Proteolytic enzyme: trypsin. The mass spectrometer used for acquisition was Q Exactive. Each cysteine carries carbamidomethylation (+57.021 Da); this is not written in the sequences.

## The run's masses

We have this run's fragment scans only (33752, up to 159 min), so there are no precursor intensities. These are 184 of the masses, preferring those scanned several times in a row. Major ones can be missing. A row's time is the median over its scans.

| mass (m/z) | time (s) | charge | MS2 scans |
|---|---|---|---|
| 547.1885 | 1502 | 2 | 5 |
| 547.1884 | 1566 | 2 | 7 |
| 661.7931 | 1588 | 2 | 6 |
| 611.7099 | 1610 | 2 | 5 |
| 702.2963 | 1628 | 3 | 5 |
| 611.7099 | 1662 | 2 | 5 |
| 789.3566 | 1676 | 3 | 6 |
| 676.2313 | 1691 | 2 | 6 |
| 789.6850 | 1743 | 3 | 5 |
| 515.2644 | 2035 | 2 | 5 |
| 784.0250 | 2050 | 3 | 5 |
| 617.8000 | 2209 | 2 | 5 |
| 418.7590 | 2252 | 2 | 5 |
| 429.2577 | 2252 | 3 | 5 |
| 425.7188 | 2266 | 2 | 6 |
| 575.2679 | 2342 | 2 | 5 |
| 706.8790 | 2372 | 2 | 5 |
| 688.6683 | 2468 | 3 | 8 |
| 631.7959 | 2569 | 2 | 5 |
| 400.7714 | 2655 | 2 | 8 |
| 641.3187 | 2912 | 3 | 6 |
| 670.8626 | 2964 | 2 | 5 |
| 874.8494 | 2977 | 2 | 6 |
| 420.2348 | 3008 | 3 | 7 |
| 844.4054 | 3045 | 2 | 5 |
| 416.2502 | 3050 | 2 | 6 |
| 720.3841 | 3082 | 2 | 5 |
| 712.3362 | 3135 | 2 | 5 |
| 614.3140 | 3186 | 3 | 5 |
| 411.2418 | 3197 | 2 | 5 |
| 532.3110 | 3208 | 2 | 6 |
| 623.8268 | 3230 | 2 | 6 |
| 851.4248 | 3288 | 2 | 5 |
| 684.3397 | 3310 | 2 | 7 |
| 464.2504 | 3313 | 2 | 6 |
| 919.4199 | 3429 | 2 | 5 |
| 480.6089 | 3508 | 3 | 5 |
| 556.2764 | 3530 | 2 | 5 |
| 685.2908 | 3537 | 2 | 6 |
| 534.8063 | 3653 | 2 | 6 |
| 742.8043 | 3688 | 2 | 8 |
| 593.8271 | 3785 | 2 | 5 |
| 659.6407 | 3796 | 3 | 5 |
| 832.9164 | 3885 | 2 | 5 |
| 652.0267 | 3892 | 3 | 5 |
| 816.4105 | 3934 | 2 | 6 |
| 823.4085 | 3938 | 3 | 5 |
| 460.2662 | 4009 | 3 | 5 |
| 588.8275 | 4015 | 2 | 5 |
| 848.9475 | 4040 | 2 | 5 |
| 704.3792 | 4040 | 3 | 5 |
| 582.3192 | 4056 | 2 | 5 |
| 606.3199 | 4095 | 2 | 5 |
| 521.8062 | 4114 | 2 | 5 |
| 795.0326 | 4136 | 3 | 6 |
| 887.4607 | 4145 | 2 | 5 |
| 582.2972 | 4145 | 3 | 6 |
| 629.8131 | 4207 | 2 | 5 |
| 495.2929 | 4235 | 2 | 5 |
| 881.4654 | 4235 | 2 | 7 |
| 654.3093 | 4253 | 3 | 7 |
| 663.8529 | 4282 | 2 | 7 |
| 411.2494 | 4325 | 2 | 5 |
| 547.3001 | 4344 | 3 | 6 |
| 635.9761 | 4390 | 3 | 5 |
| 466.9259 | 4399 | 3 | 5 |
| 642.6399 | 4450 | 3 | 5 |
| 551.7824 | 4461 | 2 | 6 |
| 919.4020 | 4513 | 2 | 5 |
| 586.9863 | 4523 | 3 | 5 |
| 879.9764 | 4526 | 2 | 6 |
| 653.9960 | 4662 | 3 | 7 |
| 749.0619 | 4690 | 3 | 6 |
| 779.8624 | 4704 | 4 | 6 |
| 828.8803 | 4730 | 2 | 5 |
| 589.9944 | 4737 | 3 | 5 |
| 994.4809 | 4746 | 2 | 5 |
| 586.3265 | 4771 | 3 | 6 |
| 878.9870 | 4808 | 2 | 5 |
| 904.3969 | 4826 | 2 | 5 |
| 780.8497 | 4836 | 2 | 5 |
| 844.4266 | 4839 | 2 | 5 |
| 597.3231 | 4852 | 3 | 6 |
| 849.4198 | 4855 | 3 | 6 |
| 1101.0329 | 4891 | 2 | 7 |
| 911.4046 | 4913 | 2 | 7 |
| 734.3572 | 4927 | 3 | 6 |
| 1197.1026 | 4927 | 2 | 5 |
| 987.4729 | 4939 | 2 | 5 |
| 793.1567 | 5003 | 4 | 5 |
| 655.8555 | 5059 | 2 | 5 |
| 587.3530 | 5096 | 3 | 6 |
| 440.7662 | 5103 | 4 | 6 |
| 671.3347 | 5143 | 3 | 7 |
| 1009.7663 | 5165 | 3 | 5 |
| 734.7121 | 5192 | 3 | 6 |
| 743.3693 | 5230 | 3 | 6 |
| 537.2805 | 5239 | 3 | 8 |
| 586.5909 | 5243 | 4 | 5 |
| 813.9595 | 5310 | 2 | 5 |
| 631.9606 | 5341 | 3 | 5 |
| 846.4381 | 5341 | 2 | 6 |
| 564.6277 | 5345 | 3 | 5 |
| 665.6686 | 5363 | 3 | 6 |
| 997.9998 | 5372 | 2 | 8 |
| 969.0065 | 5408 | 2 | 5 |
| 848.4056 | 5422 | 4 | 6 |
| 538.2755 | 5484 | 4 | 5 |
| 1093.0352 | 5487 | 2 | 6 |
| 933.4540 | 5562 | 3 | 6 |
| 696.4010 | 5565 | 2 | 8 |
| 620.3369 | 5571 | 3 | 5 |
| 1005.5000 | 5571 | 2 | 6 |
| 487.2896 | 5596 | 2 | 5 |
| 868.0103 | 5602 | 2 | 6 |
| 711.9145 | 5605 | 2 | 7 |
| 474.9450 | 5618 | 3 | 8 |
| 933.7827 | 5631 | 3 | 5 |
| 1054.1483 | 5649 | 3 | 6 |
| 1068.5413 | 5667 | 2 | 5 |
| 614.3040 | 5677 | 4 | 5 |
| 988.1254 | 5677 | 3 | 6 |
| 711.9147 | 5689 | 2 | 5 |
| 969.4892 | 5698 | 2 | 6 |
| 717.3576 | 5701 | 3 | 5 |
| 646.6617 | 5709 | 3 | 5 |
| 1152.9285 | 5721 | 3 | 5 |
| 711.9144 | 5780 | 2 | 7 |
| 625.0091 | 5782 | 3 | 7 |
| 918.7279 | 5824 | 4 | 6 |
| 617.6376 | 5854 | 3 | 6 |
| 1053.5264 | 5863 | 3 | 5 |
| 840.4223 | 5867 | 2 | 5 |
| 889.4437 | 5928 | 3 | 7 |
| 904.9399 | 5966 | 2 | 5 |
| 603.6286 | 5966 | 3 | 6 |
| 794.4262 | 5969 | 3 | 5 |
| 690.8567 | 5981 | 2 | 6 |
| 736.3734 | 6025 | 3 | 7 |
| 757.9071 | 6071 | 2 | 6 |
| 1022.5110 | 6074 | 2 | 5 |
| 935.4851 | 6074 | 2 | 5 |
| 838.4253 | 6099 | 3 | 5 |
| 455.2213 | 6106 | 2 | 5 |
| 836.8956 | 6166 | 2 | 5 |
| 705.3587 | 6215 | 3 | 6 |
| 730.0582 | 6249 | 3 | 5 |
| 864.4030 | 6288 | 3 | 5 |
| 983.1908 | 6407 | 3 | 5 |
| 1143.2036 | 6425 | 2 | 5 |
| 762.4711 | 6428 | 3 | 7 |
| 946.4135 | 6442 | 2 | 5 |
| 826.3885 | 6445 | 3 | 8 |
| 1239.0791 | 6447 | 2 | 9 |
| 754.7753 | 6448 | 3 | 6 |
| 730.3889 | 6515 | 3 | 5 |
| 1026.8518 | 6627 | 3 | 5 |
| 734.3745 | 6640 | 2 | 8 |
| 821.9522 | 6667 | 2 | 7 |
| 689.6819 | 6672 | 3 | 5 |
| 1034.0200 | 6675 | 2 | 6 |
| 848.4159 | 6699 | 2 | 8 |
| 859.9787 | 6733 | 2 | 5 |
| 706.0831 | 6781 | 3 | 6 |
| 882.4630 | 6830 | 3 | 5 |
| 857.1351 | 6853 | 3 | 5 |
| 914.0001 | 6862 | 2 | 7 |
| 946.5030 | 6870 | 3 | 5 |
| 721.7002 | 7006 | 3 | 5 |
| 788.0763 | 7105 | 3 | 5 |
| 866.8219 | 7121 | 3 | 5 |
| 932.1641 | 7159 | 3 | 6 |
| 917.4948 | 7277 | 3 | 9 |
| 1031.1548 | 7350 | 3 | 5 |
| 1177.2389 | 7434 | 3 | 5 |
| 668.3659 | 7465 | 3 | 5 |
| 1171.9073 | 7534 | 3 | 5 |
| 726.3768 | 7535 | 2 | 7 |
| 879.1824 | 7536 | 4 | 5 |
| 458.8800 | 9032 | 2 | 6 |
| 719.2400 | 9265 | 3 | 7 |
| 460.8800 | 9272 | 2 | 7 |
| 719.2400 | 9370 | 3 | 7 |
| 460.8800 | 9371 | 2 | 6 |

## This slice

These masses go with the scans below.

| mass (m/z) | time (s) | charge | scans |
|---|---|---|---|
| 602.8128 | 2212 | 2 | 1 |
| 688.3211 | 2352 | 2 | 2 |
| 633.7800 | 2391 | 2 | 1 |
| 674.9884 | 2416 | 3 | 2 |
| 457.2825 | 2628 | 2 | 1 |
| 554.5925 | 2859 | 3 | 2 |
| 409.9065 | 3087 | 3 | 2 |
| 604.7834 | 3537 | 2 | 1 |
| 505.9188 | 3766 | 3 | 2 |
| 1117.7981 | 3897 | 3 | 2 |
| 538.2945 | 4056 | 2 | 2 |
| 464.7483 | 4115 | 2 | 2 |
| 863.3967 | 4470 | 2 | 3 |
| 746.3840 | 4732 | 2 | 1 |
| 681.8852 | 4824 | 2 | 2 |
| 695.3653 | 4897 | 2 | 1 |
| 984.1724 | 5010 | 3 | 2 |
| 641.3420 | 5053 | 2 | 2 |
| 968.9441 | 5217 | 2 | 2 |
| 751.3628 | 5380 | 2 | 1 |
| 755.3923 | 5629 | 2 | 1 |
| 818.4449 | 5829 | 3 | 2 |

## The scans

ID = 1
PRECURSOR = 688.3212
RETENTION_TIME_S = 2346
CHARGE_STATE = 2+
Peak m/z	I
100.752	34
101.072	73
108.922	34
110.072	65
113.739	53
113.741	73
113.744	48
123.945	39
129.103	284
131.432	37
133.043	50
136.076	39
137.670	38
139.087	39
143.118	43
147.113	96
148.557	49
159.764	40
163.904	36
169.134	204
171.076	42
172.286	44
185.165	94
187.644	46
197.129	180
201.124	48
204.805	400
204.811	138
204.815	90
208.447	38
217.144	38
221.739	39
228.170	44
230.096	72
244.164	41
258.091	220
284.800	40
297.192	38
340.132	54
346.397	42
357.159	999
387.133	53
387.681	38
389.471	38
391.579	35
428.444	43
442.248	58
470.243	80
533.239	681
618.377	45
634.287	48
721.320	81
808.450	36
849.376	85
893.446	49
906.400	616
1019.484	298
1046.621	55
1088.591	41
Fragment matches:
y1-H2O+	129.103
a1+	133.043
y1+	147.113
PV-CO internal	169.134
PV internal	197.129
a2+	230.096
b2+	258.091
b3+	357.159
PCE internal	387.133
y7-H2O++	387.681
a4+	442.248
b4+	470.243
y4+	533.239
y5+	634.287
y6+	721.320
y8+	849.376
y9+	906.400
y10+	1019.484
Proposed sequence: CPVIGGASTPCEK
Est. probability: 99%

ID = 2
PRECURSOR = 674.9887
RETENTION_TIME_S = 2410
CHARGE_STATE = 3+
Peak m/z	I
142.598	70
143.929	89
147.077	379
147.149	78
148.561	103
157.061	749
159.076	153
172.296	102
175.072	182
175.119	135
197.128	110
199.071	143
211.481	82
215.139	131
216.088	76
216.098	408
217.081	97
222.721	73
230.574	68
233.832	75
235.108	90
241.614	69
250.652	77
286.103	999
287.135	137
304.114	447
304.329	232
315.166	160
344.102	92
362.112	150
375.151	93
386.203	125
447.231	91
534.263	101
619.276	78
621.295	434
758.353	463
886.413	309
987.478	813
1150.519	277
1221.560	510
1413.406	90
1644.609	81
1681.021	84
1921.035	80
Fragment matches:
a2+	147.077
b2-H2O+	157.061
AS internal	159.076
b2+	175.072
y1+	175.119
SE-H2O internal	199.071
SQ internal	216.098
SE internal	217.081
AY internal	235.108
b3-H2O+	286.103
ASQ internal	287.135
b3+	304.114
SQV internal	315.166
ASQV internal	386.203
y4+	447.231
y5+	534.263
y6+	621.295
y7+	758.353
y8+	886.413
y10+	1150.519
y11+	1221.560
Proposed sequence: SSEIASQVAYTQHSSGQSR
Est. probability: 99%

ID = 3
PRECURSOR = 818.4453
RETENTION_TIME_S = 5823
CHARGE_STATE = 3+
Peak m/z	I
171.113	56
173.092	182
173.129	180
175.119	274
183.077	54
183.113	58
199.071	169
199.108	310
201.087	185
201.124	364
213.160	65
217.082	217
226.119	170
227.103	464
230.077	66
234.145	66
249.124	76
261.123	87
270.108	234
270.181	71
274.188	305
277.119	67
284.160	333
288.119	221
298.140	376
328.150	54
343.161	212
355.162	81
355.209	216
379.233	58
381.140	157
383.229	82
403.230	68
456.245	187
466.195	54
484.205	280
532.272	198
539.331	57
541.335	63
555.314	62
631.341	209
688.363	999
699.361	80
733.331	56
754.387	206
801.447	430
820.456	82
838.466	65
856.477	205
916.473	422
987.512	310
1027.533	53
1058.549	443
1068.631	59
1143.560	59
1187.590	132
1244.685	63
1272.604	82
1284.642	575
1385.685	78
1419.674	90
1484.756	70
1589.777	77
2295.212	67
Fragment matches:
LG internal	171.113
EA-CO internal	173.092
a2+	173.129
y1+	175.119
EA-H2O internal	183.077
b2-H2O+	183.113
TP internal	199.108
EA internal	201.087
b2+	201.124
VL internal	213.160
PE internal	227.103
DN internal	230.077
LGV internal	270.181
y2+	274.188
b3-H2O+	284.160
PEA internal	298.140
TPE internal	328.150
LDN internal	343.161
b4-H2O+	383.229
y3+	403.230
LDNL internal	456.245
PEAAD internal	484.205
y4+	532.272
y5+	631.341
y6+	688.363
y7+	801.447
b8-H2O+	838.466
b8+	856.477
y8+	916.473
y9+	987.512
y10+	1058.549
b10+	1068.631
y11+	1187.590
y12+	1284.642
y13+	1385.685
y14+	1484.756
Proposed sequence: VTTVLDNLIVTPEAADLGVEEVR
Est. probability: 99%

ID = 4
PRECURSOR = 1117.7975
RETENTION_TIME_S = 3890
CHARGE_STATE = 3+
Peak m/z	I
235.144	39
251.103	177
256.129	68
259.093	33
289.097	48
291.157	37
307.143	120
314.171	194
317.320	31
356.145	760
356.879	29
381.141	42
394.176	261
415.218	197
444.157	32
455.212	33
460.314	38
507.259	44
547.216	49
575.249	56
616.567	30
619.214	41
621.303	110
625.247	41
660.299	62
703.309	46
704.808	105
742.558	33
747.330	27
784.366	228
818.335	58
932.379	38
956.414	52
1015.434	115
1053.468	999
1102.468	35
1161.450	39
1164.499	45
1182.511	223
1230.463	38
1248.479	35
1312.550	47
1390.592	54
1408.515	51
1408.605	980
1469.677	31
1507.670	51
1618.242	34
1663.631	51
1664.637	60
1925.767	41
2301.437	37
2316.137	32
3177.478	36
Fragment matches:
SY internal	251.103
EE internal	259.093
CQ internal	289.097
y2+	307.143
b3+	314.171
PEE internal	356.145
y3+	394.176
b4+	415.218
VPEE internal	455.212
y4+	507.259
PGDYN internal	547.216
b5+	575.249
y5+	621.303
PEEPGD internal	625.247
PGDYNI internal	660.299
b6+	703.309
y12++	704.808
y6+	784.366
b7+	818.335
b8+	932.379
y8+	956.414
y9+	1053.468
b11+	1161.450
y10-H2O+	1164.499
y10+	1182.511
b12-H2O+	1230.463
b12+	1248.479
y12-H2O+	1390.592
b13+	1408.515
y12+	1408.605
y13+	1507.670
b16-H2O+	1663.631
b16-H2O+ 13C	1664.637
b18-H2O+	1925.767
Proposed sequence: AEITCQDNGDGSCSVSYVPEEPGDYNISCK
Est. probability: 99%

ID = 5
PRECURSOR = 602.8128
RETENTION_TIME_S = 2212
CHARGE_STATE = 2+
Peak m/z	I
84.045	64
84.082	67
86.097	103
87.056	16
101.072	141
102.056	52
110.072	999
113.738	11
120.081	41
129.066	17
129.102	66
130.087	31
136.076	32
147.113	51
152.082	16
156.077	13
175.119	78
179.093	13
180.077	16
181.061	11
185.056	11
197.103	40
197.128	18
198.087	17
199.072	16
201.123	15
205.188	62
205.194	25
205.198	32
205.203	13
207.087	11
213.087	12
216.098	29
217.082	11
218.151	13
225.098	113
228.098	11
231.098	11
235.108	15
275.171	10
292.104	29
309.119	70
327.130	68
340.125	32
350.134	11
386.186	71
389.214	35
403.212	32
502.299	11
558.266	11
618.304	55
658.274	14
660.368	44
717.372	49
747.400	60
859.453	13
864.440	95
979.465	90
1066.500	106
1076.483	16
Fragment matches:
E-H2O immonium	84.045
K-NH3 immonium	84.082
L/I immonium	86.097
N immonium	87.056
Q immonium	101.072
a1+	102.056
y1-H2O+	129.102
y1-NH3+	130.087
y1+	147.113
b2-H2O+	199.072
b2+	217.082
y2+	275.171
b3-H2O+	327.130
y3+	389.214
y4+	502.299
y6+	660.368
y7+	747.400
Proposed sequence: ESQLSASINQK
Est. probability: 99%

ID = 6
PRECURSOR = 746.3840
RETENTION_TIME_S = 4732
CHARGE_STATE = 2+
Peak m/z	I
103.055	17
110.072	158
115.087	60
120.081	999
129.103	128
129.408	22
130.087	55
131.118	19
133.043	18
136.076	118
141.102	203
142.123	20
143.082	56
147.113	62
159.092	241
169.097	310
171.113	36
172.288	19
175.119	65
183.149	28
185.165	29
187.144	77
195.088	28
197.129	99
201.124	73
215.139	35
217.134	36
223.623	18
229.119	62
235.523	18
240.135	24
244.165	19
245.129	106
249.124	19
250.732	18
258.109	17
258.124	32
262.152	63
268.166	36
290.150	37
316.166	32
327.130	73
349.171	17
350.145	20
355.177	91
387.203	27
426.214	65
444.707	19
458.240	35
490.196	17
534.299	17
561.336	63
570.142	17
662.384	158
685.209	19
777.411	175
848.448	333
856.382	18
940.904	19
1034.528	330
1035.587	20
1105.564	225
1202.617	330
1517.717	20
Fragment matches:
a2+	115.087
F immonium	120.081
PA-CO internal	141.102
b2+	143.082
W immonium	159.092
PA internal	169.097
y1+	175.119
SI internal	201.124
FP-CO internal	217.134
FP internal	245.129
AW internal	258.124
y2+	262.152
b3+	290.150
AFP internal	316.166
PAW internal	355.177
b4+	387.203
PAWA internal	426.214
b5+	458.240
y5+	561.336
y6+	662.384
y7+	777.411
y8+	848.448
y9+	1034.528
y10+	1105.564
y11+	1202.617
Proposed sequence: AAFPAWADTSIVSR
Est. probability: 99%

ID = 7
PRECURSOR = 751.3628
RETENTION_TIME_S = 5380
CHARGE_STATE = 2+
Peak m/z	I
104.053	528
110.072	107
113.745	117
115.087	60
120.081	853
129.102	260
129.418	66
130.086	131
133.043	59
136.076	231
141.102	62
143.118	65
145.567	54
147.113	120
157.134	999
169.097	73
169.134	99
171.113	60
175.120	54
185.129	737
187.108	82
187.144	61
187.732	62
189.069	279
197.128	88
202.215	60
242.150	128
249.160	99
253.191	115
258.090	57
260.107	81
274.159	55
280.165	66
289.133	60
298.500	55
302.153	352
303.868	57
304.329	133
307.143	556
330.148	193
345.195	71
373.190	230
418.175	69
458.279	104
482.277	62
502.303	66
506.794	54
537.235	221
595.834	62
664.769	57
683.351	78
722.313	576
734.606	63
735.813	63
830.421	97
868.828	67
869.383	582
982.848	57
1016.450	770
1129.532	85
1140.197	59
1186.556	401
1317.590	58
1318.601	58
Fragment matches:
M immonium	104.053
F immonium	120.081
y1-H2O+	129.102
y1-NH3+	130.086
C(cam) immonium	133.043
GL-CO internal	143.118
y1+	147.113
a2+	157.134
GL internal	171.113
b2+	185.129
MG internal	189.069
y2-H2O+	289.133
LMG internal	302.153
y2+	307.143
a4+	345.195
b4+	373.190
y3-H2O+	418.175
y4+	537.235
y6+	722.313
y7+	869.383
y8+	1016.450
y9+	1129.532
y10+	1186.556
y11+	1317.590
y11+ 13C	1318.601
Proposed sequence: ALMGLFFGQTECK
Est. probability: 99%

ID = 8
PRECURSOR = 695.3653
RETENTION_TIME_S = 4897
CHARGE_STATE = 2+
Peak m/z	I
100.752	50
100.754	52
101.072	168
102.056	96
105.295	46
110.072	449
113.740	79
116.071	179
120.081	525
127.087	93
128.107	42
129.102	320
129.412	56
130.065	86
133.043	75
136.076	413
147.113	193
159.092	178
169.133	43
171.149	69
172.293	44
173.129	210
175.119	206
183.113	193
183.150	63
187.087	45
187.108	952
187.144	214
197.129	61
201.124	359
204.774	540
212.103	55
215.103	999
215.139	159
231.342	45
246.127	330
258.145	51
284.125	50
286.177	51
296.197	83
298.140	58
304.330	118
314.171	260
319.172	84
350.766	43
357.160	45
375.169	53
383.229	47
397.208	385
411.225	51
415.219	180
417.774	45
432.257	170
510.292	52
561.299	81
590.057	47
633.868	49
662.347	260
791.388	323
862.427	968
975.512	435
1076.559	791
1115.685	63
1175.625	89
Fragment matches:
E immonium	102.056
VT-CO internal	173.129
y1+	175.119
VT-H2O internal	183.113
a2+	187.108
TL-CO internal	187.144
TL-H2O internal	197.129
VT internal	201.124
b2+	215.103
TL internal	215.139
LGS internal	258.145
a3+	286.177
b3+	314.171
y3+	319.172
b4-H2O+	397.208
b4+	415.219
y4+	432.257
b5-H2O+	510.292
y5+	561.299
y6+	662.347
y7+	791.388
y8+	862.427
y9+	975.512
y10+	1076.559
y11+	1175.625
Proposed sequence: DVVTLAETELGSR
Est. probability: 99%

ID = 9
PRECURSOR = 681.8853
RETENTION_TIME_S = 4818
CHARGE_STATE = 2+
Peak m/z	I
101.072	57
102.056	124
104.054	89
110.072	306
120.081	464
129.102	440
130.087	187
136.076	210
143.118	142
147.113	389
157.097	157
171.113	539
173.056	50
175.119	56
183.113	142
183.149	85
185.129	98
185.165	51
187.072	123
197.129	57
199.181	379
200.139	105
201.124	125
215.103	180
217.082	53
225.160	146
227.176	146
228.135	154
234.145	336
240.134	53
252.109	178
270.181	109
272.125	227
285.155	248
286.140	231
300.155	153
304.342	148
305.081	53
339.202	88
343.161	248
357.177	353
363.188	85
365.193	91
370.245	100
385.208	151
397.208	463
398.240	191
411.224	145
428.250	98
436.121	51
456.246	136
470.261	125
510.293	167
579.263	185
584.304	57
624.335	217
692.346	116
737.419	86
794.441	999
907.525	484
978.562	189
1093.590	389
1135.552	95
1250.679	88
Fragment matches:
y1-H2O+	129.102
y1-NH3+	130.087
Y immonium	136.076
a2+	143.118
y1+	147.113
GV internal	157.097
b2+	171.113
AL internal	185.129
DA internal	187.072
LN-CO internal	200.139
VD internal	215.103
LN internal	228.135
y2+	234.145
b3+	270.181
GVD internal	272.125
GLN internal	285.155
VDA internal	286.140
DAL internal	300.155
GVDA internal	343.161
DALG internal	357.177
b4+	385.208
y3+	397.208
LGLN internal	398.240
a5+	428.250
b5+	456.246
y4+	510.293
y5+	624.335
y6+	737.419
y7+	794.441
y8+	907.525
y9+	978.562
y10+	1093.590
Proposed sequence: LGVDALGLNIYSK
Est. probability: 99%

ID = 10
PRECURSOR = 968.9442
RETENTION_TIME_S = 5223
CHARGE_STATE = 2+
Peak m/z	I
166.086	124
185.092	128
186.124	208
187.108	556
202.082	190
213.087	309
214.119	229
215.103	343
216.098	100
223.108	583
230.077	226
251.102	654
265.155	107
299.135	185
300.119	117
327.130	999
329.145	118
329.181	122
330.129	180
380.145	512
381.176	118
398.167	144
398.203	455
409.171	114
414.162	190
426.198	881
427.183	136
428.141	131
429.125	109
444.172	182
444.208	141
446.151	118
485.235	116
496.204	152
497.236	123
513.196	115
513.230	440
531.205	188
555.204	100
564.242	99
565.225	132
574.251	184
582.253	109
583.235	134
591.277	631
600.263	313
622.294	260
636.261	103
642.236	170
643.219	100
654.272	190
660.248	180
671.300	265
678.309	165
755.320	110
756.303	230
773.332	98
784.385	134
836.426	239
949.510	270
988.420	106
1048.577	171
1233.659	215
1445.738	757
Fragment matches:
y1+	166.086
a2+	187.108
b2+	215.103
y2+	265.155
SPD internal	300.119
PDN internal	327.130
VDN internal	329.145
LSQ internal	329.181
b3+	330.129
SPDN internal	414.162
PDNV internal	426.198
b4+	444.172
NSEL internal	444.208
DNSE internal	446.151
b5-H2O+	513.196
b5+	531.205
y5-NH3+	574.251
y5+	591.277
b6-H2O+	642.236
b6-NH3+	643.219
b6+	660.248
y6+	678.309
b7-H2O+	755.320
b7-NH3+	756.303
b7+	773.332
b9+	988.420
Proposed sequence: DVDNSELSQIASSPDNVF
Est. probability: 99%

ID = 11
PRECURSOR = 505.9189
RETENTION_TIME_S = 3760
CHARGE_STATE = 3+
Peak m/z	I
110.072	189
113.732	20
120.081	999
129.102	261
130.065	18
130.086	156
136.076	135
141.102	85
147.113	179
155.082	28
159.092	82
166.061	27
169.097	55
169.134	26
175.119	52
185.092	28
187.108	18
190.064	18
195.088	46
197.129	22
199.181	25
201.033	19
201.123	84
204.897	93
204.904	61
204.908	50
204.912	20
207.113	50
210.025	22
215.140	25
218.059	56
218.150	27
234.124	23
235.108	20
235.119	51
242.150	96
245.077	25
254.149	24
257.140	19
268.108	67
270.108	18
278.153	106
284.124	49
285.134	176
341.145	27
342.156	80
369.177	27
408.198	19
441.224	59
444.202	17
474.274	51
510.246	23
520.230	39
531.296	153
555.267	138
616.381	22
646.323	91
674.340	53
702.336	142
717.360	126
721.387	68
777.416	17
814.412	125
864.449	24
Fragment matches:
H immonium	110.072
F immonium	120.081
y1-H2O+	129.102
y1-NH3+	130.086
PA-CO internal	141.102
y1+	147.113
GP internal	155.082
PA internal	169.097
PV-CO internal	169.134
HG internal	195.088
PV internal	197.129
GPV internal	254.149
a2+	257.140
DGP internal	270.108
y2+	278.153
PAD internal	284.124
b2+	285.134
PADG internal	341.145
b3+	342.156
DGPV internal	369.177
HGVN internal	408.198
b4+	441.224
y4+	474.274
y5+	531.296
b5+	555.267
y6+	646.323
a6+	674.340
b6+	702.336
y7+	717.360
y8+	814.412
Proposed sequence: FHGVNFPADGPVMK
Est. probability: 99%

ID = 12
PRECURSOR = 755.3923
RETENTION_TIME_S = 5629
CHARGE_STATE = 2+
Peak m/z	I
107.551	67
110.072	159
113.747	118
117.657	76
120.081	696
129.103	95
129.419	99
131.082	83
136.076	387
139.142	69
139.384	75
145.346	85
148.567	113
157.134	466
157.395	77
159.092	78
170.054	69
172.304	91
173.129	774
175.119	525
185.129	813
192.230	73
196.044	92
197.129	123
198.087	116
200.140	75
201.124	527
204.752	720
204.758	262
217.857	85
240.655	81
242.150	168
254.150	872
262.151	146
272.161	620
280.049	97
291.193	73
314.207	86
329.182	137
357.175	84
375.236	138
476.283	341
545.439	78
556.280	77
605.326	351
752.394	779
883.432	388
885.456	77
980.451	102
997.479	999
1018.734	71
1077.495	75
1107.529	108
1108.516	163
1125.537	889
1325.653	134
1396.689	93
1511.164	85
Fragment matches:
F immonium	120.081
a2+	157.134
SL-CO internal	173.129
y1+	175.119
b2+	185.129
SL internal	201.124
LQ internal	242.150
b3-H2O+	254.150
y2+	262.151
b3+	272.161
SLQ internal	329.182
y3+	375.236
y4+	476.283
y5+	605.326
y6+	752.394
y7+	883.432
y8-NH3+	980.451
y8+	997.479
y9-H2O+	1107.529
y9-NH3+	1108.516
y9+	1125.537
y11+	1325.653
y12+	1396.689
Proposed sequence: IASLQNMFETLSR
Est. probability: 99%

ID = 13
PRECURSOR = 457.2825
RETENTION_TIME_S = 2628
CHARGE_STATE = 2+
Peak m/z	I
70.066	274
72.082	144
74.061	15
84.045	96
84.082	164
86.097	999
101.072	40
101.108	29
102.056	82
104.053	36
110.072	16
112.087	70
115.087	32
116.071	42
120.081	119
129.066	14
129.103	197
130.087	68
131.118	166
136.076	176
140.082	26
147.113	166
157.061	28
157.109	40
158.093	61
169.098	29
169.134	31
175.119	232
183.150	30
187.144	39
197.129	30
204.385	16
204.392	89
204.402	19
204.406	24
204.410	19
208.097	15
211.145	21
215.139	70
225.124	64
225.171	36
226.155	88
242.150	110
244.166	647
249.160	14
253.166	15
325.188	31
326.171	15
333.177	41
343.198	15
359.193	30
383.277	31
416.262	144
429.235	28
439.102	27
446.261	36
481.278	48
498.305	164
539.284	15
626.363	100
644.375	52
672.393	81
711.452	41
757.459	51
Fragment matches:
Q-NH3 immonium	84.045
L/I immonium	86.097
Q immonium	101.072
R-NH3 immonium	112.087
y1-H2O+	157.109
y1-NH3+	158.093
y1+	175.119
b2-NH3+	253.166
b3+	383.277
y3+	416.262
b4-NH3+	481.278
b4+	498.305
b5+	626.363
y5+	644.375
y6+	757.459
Proposed sequence: RLLDQIR
Est. probability: 99%

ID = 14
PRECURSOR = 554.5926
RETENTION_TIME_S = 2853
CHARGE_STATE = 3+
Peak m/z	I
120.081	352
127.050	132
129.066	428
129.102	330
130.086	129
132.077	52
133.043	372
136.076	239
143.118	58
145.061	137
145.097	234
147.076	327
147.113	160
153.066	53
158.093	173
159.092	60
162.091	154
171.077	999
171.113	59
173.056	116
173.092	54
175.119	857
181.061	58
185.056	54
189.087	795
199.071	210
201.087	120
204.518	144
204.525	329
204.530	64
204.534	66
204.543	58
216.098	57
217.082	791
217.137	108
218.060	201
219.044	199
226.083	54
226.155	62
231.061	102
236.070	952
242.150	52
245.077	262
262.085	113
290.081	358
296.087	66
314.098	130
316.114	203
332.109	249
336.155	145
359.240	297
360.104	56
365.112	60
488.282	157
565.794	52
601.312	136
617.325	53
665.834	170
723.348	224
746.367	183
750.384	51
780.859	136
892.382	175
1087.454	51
Fragment matches:
y1-NH3+	158.093
y1+	175.119
a2+	189.087
b2-H2O+	199.071
b2+	217.082
b3-H2O+	314.098
DEA internal	316.114
b3+	332.109
y3+	359.240
DDE internal	360.104
y4+	488.282
y9++	565.794
y10++	601.312
y5+	617.325
y11++	665.834
y12++	723.348
y6+	746.367
y13++	780.859
Proposed sequence: TDDEAVEREEEAIR
Est. probability: 99%

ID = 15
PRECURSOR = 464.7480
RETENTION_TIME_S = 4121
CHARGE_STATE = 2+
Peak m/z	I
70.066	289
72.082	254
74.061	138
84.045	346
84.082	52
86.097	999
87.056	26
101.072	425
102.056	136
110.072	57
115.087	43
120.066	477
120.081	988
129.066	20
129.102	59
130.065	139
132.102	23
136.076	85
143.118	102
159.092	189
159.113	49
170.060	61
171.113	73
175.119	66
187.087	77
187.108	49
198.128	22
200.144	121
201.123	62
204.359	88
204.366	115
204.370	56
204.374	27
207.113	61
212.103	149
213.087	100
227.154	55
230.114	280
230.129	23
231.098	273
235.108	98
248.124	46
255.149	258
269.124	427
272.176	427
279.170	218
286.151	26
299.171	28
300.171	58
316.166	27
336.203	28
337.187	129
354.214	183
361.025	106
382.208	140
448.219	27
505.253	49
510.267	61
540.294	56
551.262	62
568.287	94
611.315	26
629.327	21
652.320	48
Fragment matches:
P immonium	70.066
T immonium	74.061
Q-NH3 immonium	84.045
L/I immonium	86.097
N immonium	87.056
Q immonium	101.072
y1-H2O+	102.056
y1+	120.066
W immonium	159.092
y2-H2O+	230.114
y2-NH3+	231.098
y2+	248.124
PNG internal	269.124
a2+	272.176
GIQ internal	299.171
b2+	300.171
LPNG internal	382.208
PNGIQ internal	510.267
a5+	540.294
b5-NH3+	551.262
b5+	568.287
y6-H2O+	611.315
y6+	629.327
Proposed sequence: WLPNGIQT
Est. probability: 95%

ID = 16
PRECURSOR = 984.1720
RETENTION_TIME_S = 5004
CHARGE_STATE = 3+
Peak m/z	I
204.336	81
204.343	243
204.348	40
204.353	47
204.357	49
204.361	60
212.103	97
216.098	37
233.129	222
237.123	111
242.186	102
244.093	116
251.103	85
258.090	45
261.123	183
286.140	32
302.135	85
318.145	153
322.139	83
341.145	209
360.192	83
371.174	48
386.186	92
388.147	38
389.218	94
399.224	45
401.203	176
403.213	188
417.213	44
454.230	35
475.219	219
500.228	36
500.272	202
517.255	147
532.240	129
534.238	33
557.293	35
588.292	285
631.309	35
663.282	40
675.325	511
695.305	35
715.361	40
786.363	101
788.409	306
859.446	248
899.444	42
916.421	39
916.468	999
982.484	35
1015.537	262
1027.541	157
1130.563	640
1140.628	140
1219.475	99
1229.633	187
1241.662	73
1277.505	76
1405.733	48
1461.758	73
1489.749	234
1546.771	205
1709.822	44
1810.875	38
Fragment matches:
NP internal	212.103
PY-CO internal	233.129
b2+	242.186
PY internal	261.123
y5-NH3++	286.140
YGP internal	318.145
TYG internal	322.139
PYV internal	360.192
y3-NH3+	386.186
SDNA internal	388.147
PTSL internal	399.224
y3+	403.213
GPYV internal	417.213
PYVD internal	475.219
y4-NH3+	500.228
y4+	517.255
y5+	588.292
PYVDVG internal	631.309
y6+	675.325
y7+	788.409
y8+	859.446
y9-NH3+	899.444
y9+	916.468
y10+	1015.537
b10+	1027.541
y11+	1130.563
b11+	1140.628
y12+	1229.633
b14+	1461.758
y14+	1489.749
y15+	1546.771
y16+	1709.822
y17+	1810.875
Proposed sequence: LKPTSLSDNAITYGPYVDVGALSANPMR
Est. probability: 99%

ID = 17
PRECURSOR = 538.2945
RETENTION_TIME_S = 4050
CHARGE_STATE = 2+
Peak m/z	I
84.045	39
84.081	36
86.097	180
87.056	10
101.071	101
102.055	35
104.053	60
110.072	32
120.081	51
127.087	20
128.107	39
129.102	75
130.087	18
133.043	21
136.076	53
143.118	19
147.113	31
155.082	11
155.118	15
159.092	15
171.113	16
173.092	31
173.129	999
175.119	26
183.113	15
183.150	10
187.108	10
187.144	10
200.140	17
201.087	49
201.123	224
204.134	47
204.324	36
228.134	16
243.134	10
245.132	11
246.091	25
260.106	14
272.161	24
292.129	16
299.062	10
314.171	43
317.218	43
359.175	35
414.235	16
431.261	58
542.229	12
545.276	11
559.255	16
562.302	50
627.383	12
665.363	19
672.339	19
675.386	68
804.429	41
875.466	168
Fragment matches:
E-H2O immonium	84.045
K-NH3 immonium	84.081
L/I immonium	86.097
N immonium	87.056
E immonium	102.055
M immonium	104.053
y1-H2O+	129.102
y1-NH3+	130.087
VA-CO internal	143.118
y1+	147.113
VA internal	171.113
AE-CO internal	173.092
a2+	173.129
b2-H2O+	183.113
y2-NH3+	187.108
NL-CO internal	200.140
AE internal	201.087
b2+	201.123
y2+	204.134
NL internal	228.134
EL internal	243.134
LM internal	245.132
MN internal	246.091
b3+	272.161
AEL internal	314.171
y3+	317.218
LMN internal	359.175
y4-NH3+	414.235
y4+	431.261
y5-NH3+	545.276
y5+	562.302
y6+	675.386
y7+	804.429
y8+	875.466
Proposed sequence: TVAELMNLGK
Est. probability: 99%

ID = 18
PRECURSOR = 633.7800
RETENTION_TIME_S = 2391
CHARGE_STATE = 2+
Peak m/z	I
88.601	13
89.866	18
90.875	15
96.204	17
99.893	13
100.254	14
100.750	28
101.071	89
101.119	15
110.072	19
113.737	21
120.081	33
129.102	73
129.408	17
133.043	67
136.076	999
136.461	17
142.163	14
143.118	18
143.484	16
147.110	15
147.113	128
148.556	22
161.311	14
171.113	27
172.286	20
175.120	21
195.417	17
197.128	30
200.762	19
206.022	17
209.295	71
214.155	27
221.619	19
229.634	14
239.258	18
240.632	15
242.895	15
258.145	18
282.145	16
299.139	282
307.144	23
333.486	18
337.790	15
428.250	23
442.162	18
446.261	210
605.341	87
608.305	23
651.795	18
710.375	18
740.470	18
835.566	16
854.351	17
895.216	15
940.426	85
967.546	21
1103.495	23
Fragment matches: no ion series assigned
Proposed sequence: unassigned

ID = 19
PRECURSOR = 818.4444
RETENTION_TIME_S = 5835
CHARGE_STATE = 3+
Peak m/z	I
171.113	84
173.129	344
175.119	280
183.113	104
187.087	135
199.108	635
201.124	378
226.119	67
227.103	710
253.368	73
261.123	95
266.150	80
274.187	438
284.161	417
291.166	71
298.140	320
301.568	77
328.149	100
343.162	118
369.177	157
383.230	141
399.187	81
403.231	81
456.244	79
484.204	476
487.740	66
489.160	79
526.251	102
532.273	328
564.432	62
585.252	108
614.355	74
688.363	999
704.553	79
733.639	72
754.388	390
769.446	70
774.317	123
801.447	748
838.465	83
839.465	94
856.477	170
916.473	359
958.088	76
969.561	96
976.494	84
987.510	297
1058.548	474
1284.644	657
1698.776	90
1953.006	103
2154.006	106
The same precursor as scan 3 and at about the same time. The peaks in common include that scan's y3+, y4+, y6+, y7+, y8+, y9+, y10+ and y12+.
Fragment matches:
LG internal	171.113
a2+	173.129
y1+	175.119
b2-H2O+	183.113
TP internal	199.108
b2+	201.124
PE internal	227.103
y2+	274.187
b3-H2O+	284.161
PEA internal	298.140
TPE internal	328.149
LDN internal	343.162
PEAA internal	369.177
b4-H2O+	383.230
TPEA internal	399.187
y3+	403.231
LDNL internal	456.244
PEAAD internal	484.204
y4+	532.273
y6+	688.363
y7+	801.447
b8-H2O+	838.465
b8+	856.477
y8+	916.473
b9+	969.561
y9+	987.510
y10+	1058.548
y12+	1284.644
Proposed sequence: VTTVLDNLIVTPEAADLGVEEVR
Est. probability: 99%

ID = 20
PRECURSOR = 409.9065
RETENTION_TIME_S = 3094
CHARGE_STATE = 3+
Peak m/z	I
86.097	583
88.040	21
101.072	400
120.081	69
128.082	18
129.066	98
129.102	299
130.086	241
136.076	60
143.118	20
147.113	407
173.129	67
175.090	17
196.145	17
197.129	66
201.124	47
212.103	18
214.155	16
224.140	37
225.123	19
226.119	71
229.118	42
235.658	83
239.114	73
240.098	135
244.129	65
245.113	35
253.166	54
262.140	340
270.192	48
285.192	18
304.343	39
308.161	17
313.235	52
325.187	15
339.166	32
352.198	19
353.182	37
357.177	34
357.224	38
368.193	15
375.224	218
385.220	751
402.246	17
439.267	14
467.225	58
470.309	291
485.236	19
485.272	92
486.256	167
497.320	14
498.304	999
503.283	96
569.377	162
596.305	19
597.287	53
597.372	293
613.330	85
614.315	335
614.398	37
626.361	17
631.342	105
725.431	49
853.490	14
Fragment matches:
L/I immonium	86.097
D immonium	88.040
Q immonium	101.072
y1-H2O+	129.102
y1-NH3+	130.086
y1+	147.113
DI-CO internal	201.124
DI internal	229.118
y2-H2O+	244.129
y2-NH3+	245.113
b2-NH3+	253.166
y2+	262.140
b2+	270.192
QLD internal	357.177
a3+	357.224
b3-NH3+	368.193
y3+	375.224
b3+	385.220
a4+	470.309
QQLD internal	485.236
y4-H2O+	485.272
y4-NH3+	486.256
b4+	498.304
y4+	503.283
a5+	569.377
b5+	597.372
y5-H2O+	613.330
y5-NH3+	614.315
y5+	631.342
b6+	725.431
b7+	853.490
Proposed sequence: LRDIVQQLDK
Est. probability: 99%

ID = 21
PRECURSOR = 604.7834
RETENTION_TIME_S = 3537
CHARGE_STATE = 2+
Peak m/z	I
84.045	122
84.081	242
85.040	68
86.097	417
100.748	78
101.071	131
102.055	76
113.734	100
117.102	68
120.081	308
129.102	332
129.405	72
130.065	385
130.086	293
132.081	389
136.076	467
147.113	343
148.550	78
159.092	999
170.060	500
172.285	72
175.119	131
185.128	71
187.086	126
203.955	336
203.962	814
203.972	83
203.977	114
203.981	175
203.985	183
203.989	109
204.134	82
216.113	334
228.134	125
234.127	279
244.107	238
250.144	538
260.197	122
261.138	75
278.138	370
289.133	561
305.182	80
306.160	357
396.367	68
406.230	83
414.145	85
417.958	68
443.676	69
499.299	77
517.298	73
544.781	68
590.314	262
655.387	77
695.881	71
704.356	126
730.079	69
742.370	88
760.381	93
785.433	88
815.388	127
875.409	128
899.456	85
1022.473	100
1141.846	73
Fragment matches:
E-H2O immonium	84.045
K-NH3 immonium	84.081
L/I immonium	86.097
E immonium	102.055
F immonium	120.081
y1-H2O+	129.102
y1-NH3+	130.086
y1+	147.113
W immonium	159.092
y5-H2O++	250.144
y2+	260.197
a2+	306.160
y5+	517.298
y7-H2O+	742.370
y7+	760.381
y8+	875.409
y9+	1022.473
Proposed sequence: WFDENGAEIK
Est. probability: 99%

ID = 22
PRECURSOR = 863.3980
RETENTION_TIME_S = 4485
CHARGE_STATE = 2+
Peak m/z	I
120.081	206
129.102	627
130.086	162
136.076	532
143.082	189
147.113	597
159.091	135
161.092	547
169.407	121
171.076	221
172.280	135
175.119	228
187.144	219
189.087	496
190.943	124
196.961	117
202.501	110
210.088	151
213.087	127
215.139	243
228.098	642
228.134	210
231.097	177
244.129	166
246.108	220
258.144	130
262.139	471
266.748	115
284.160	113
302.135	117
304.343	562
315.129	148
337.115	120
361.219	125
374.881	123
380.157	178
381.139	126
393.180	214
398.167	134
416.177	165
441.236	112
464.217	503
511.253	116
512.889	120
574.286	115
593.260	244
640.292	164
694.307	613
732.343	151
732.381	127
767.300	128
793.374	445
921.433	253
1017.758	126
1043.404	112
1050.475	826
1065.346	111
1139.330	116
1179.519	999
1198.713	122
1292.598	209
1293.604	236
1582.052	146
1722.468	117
Fragment matches:
y1-H2O+	129.102
y1-NH3+	130.086
y1+	147.113
a2+	161.092
b2-H2O+	171.076
TL-CO internal	187.144
b2+	189.087
TE-H2O internal	213.087
TL internal	215.139
b3-H2O+	228.098
QV internal	228.134
TE internal	231.097
y2-H2O+	244.129
b3+	246.108
y2+	262.139
TEA internal	302.135
b4-H2O+	315.129
y3+	393.180
b5-H2O+	416.177
y4+	464.217
y5+	593.260
y6+	694.307
y7+	793.374
y8+	921.433
y9+	1050.475
y10+	1179.519
y11+	1292.598
y11+ 13C	1293.604
Proposed sequence: STGSTLEEQVTEAMDK
Est. probability: 99%

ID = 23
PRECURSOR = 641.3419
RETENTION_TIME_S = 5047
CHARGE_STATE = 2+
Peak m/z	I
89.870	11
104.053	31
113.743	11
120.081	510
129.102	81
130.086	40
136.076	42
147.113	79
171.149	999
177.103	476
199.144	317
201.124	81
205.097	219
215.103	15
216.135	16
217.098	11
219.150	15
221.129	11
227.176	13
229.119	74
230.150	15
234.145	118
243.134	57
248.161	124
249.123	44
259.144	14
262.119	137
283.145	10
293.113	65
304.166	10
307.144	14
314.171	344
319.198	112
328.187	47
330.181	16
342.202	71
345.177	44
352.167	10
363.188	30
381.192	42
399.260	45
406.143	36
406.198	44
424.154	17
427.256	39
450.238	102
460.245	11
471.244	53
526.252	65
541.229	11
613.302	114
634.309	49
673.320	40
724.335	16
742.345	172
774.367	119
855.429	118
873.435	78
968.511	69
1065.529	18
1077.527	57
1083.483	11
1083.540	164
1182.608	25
Fragment matches:
M immonium	104.053
y1-H2O+	129.102
y1-NH3+	130.086
Y immonium	136.076
y1+	147.113
a2+	171.149
b2+	199.144
DL-CO internal	201.124
VD internal	215.103
LI internal	227.176
DL internal	229.119
y2-H2O+	230.150
IE internal	243.134
y2+	248.161
EY internal	293.113
b3+	314.171
y3+	319.198
VDL internal	328.187
DLI internal	342.202
a4+	399.260
EYM-H2O internal	406.143
IEY internal	406.198
EYM internal	424.154
b4+	427.256
y4+	450.238
DLIE internal	471.244
y5+	613.302
y6-H2O+	724.335
y6+	742.345
y7+	855.429
y8+	968.511
y9-H2O+	1065.529
y9+	1083.540
y10+	1182.608
Proposed sequence: VVDLIEYMATK
Est. probability: 99%

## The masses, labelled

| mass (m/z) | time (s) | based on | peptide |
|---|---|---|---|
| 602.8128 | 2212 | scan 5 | ESQLSASINQK |
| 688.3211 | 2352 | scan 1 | CPVIGGASTPCEK |
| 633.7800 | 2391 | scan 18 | unassigned |
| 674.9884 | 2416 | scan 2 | SSEIASQVAYTQHSSGQSR |
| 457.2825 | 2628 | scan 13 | RLLDQIR |
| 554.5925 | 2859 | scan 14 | TDDEAVEREEEAIR |
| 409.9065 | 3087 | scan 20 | LRDIVQQLDK |
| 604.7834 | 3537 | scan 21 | WFDENGAEIK |
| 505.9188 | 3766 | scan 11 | FHGVNFPADGPVMK |
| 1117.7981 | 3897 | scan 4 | AEITCQDNGDGSCSVSYVPEEPGDYNISCK |
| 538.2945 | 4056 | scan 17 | TVAELMNLGK |
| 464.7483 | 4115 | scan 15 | WLPNGIQT |
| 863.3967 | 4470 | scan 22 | STGSTLEEQVTEAMDK |
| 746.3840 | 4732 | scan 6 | AAFPAWADTSIVSR |
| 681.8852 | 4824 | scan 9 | LGVDALGLNIYSK |
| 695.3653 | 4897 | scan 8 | DVVTLAETELGSR |
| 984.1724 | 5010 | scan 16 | LKPTSLSDNAITYGPYVDVGALSANPMR |
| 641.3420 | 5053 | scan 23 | VVDLIEYMATK |
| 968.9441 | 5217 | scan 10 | DVDNSELSQIASSPDNVF |
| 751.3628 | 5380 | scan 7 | ALMGLFFGQTECK |
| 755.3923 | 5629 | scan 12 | IASLQNMFETLSR |
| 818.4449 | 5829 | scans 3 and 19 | VTTVLDNLIVTPEAADLGVEEVR |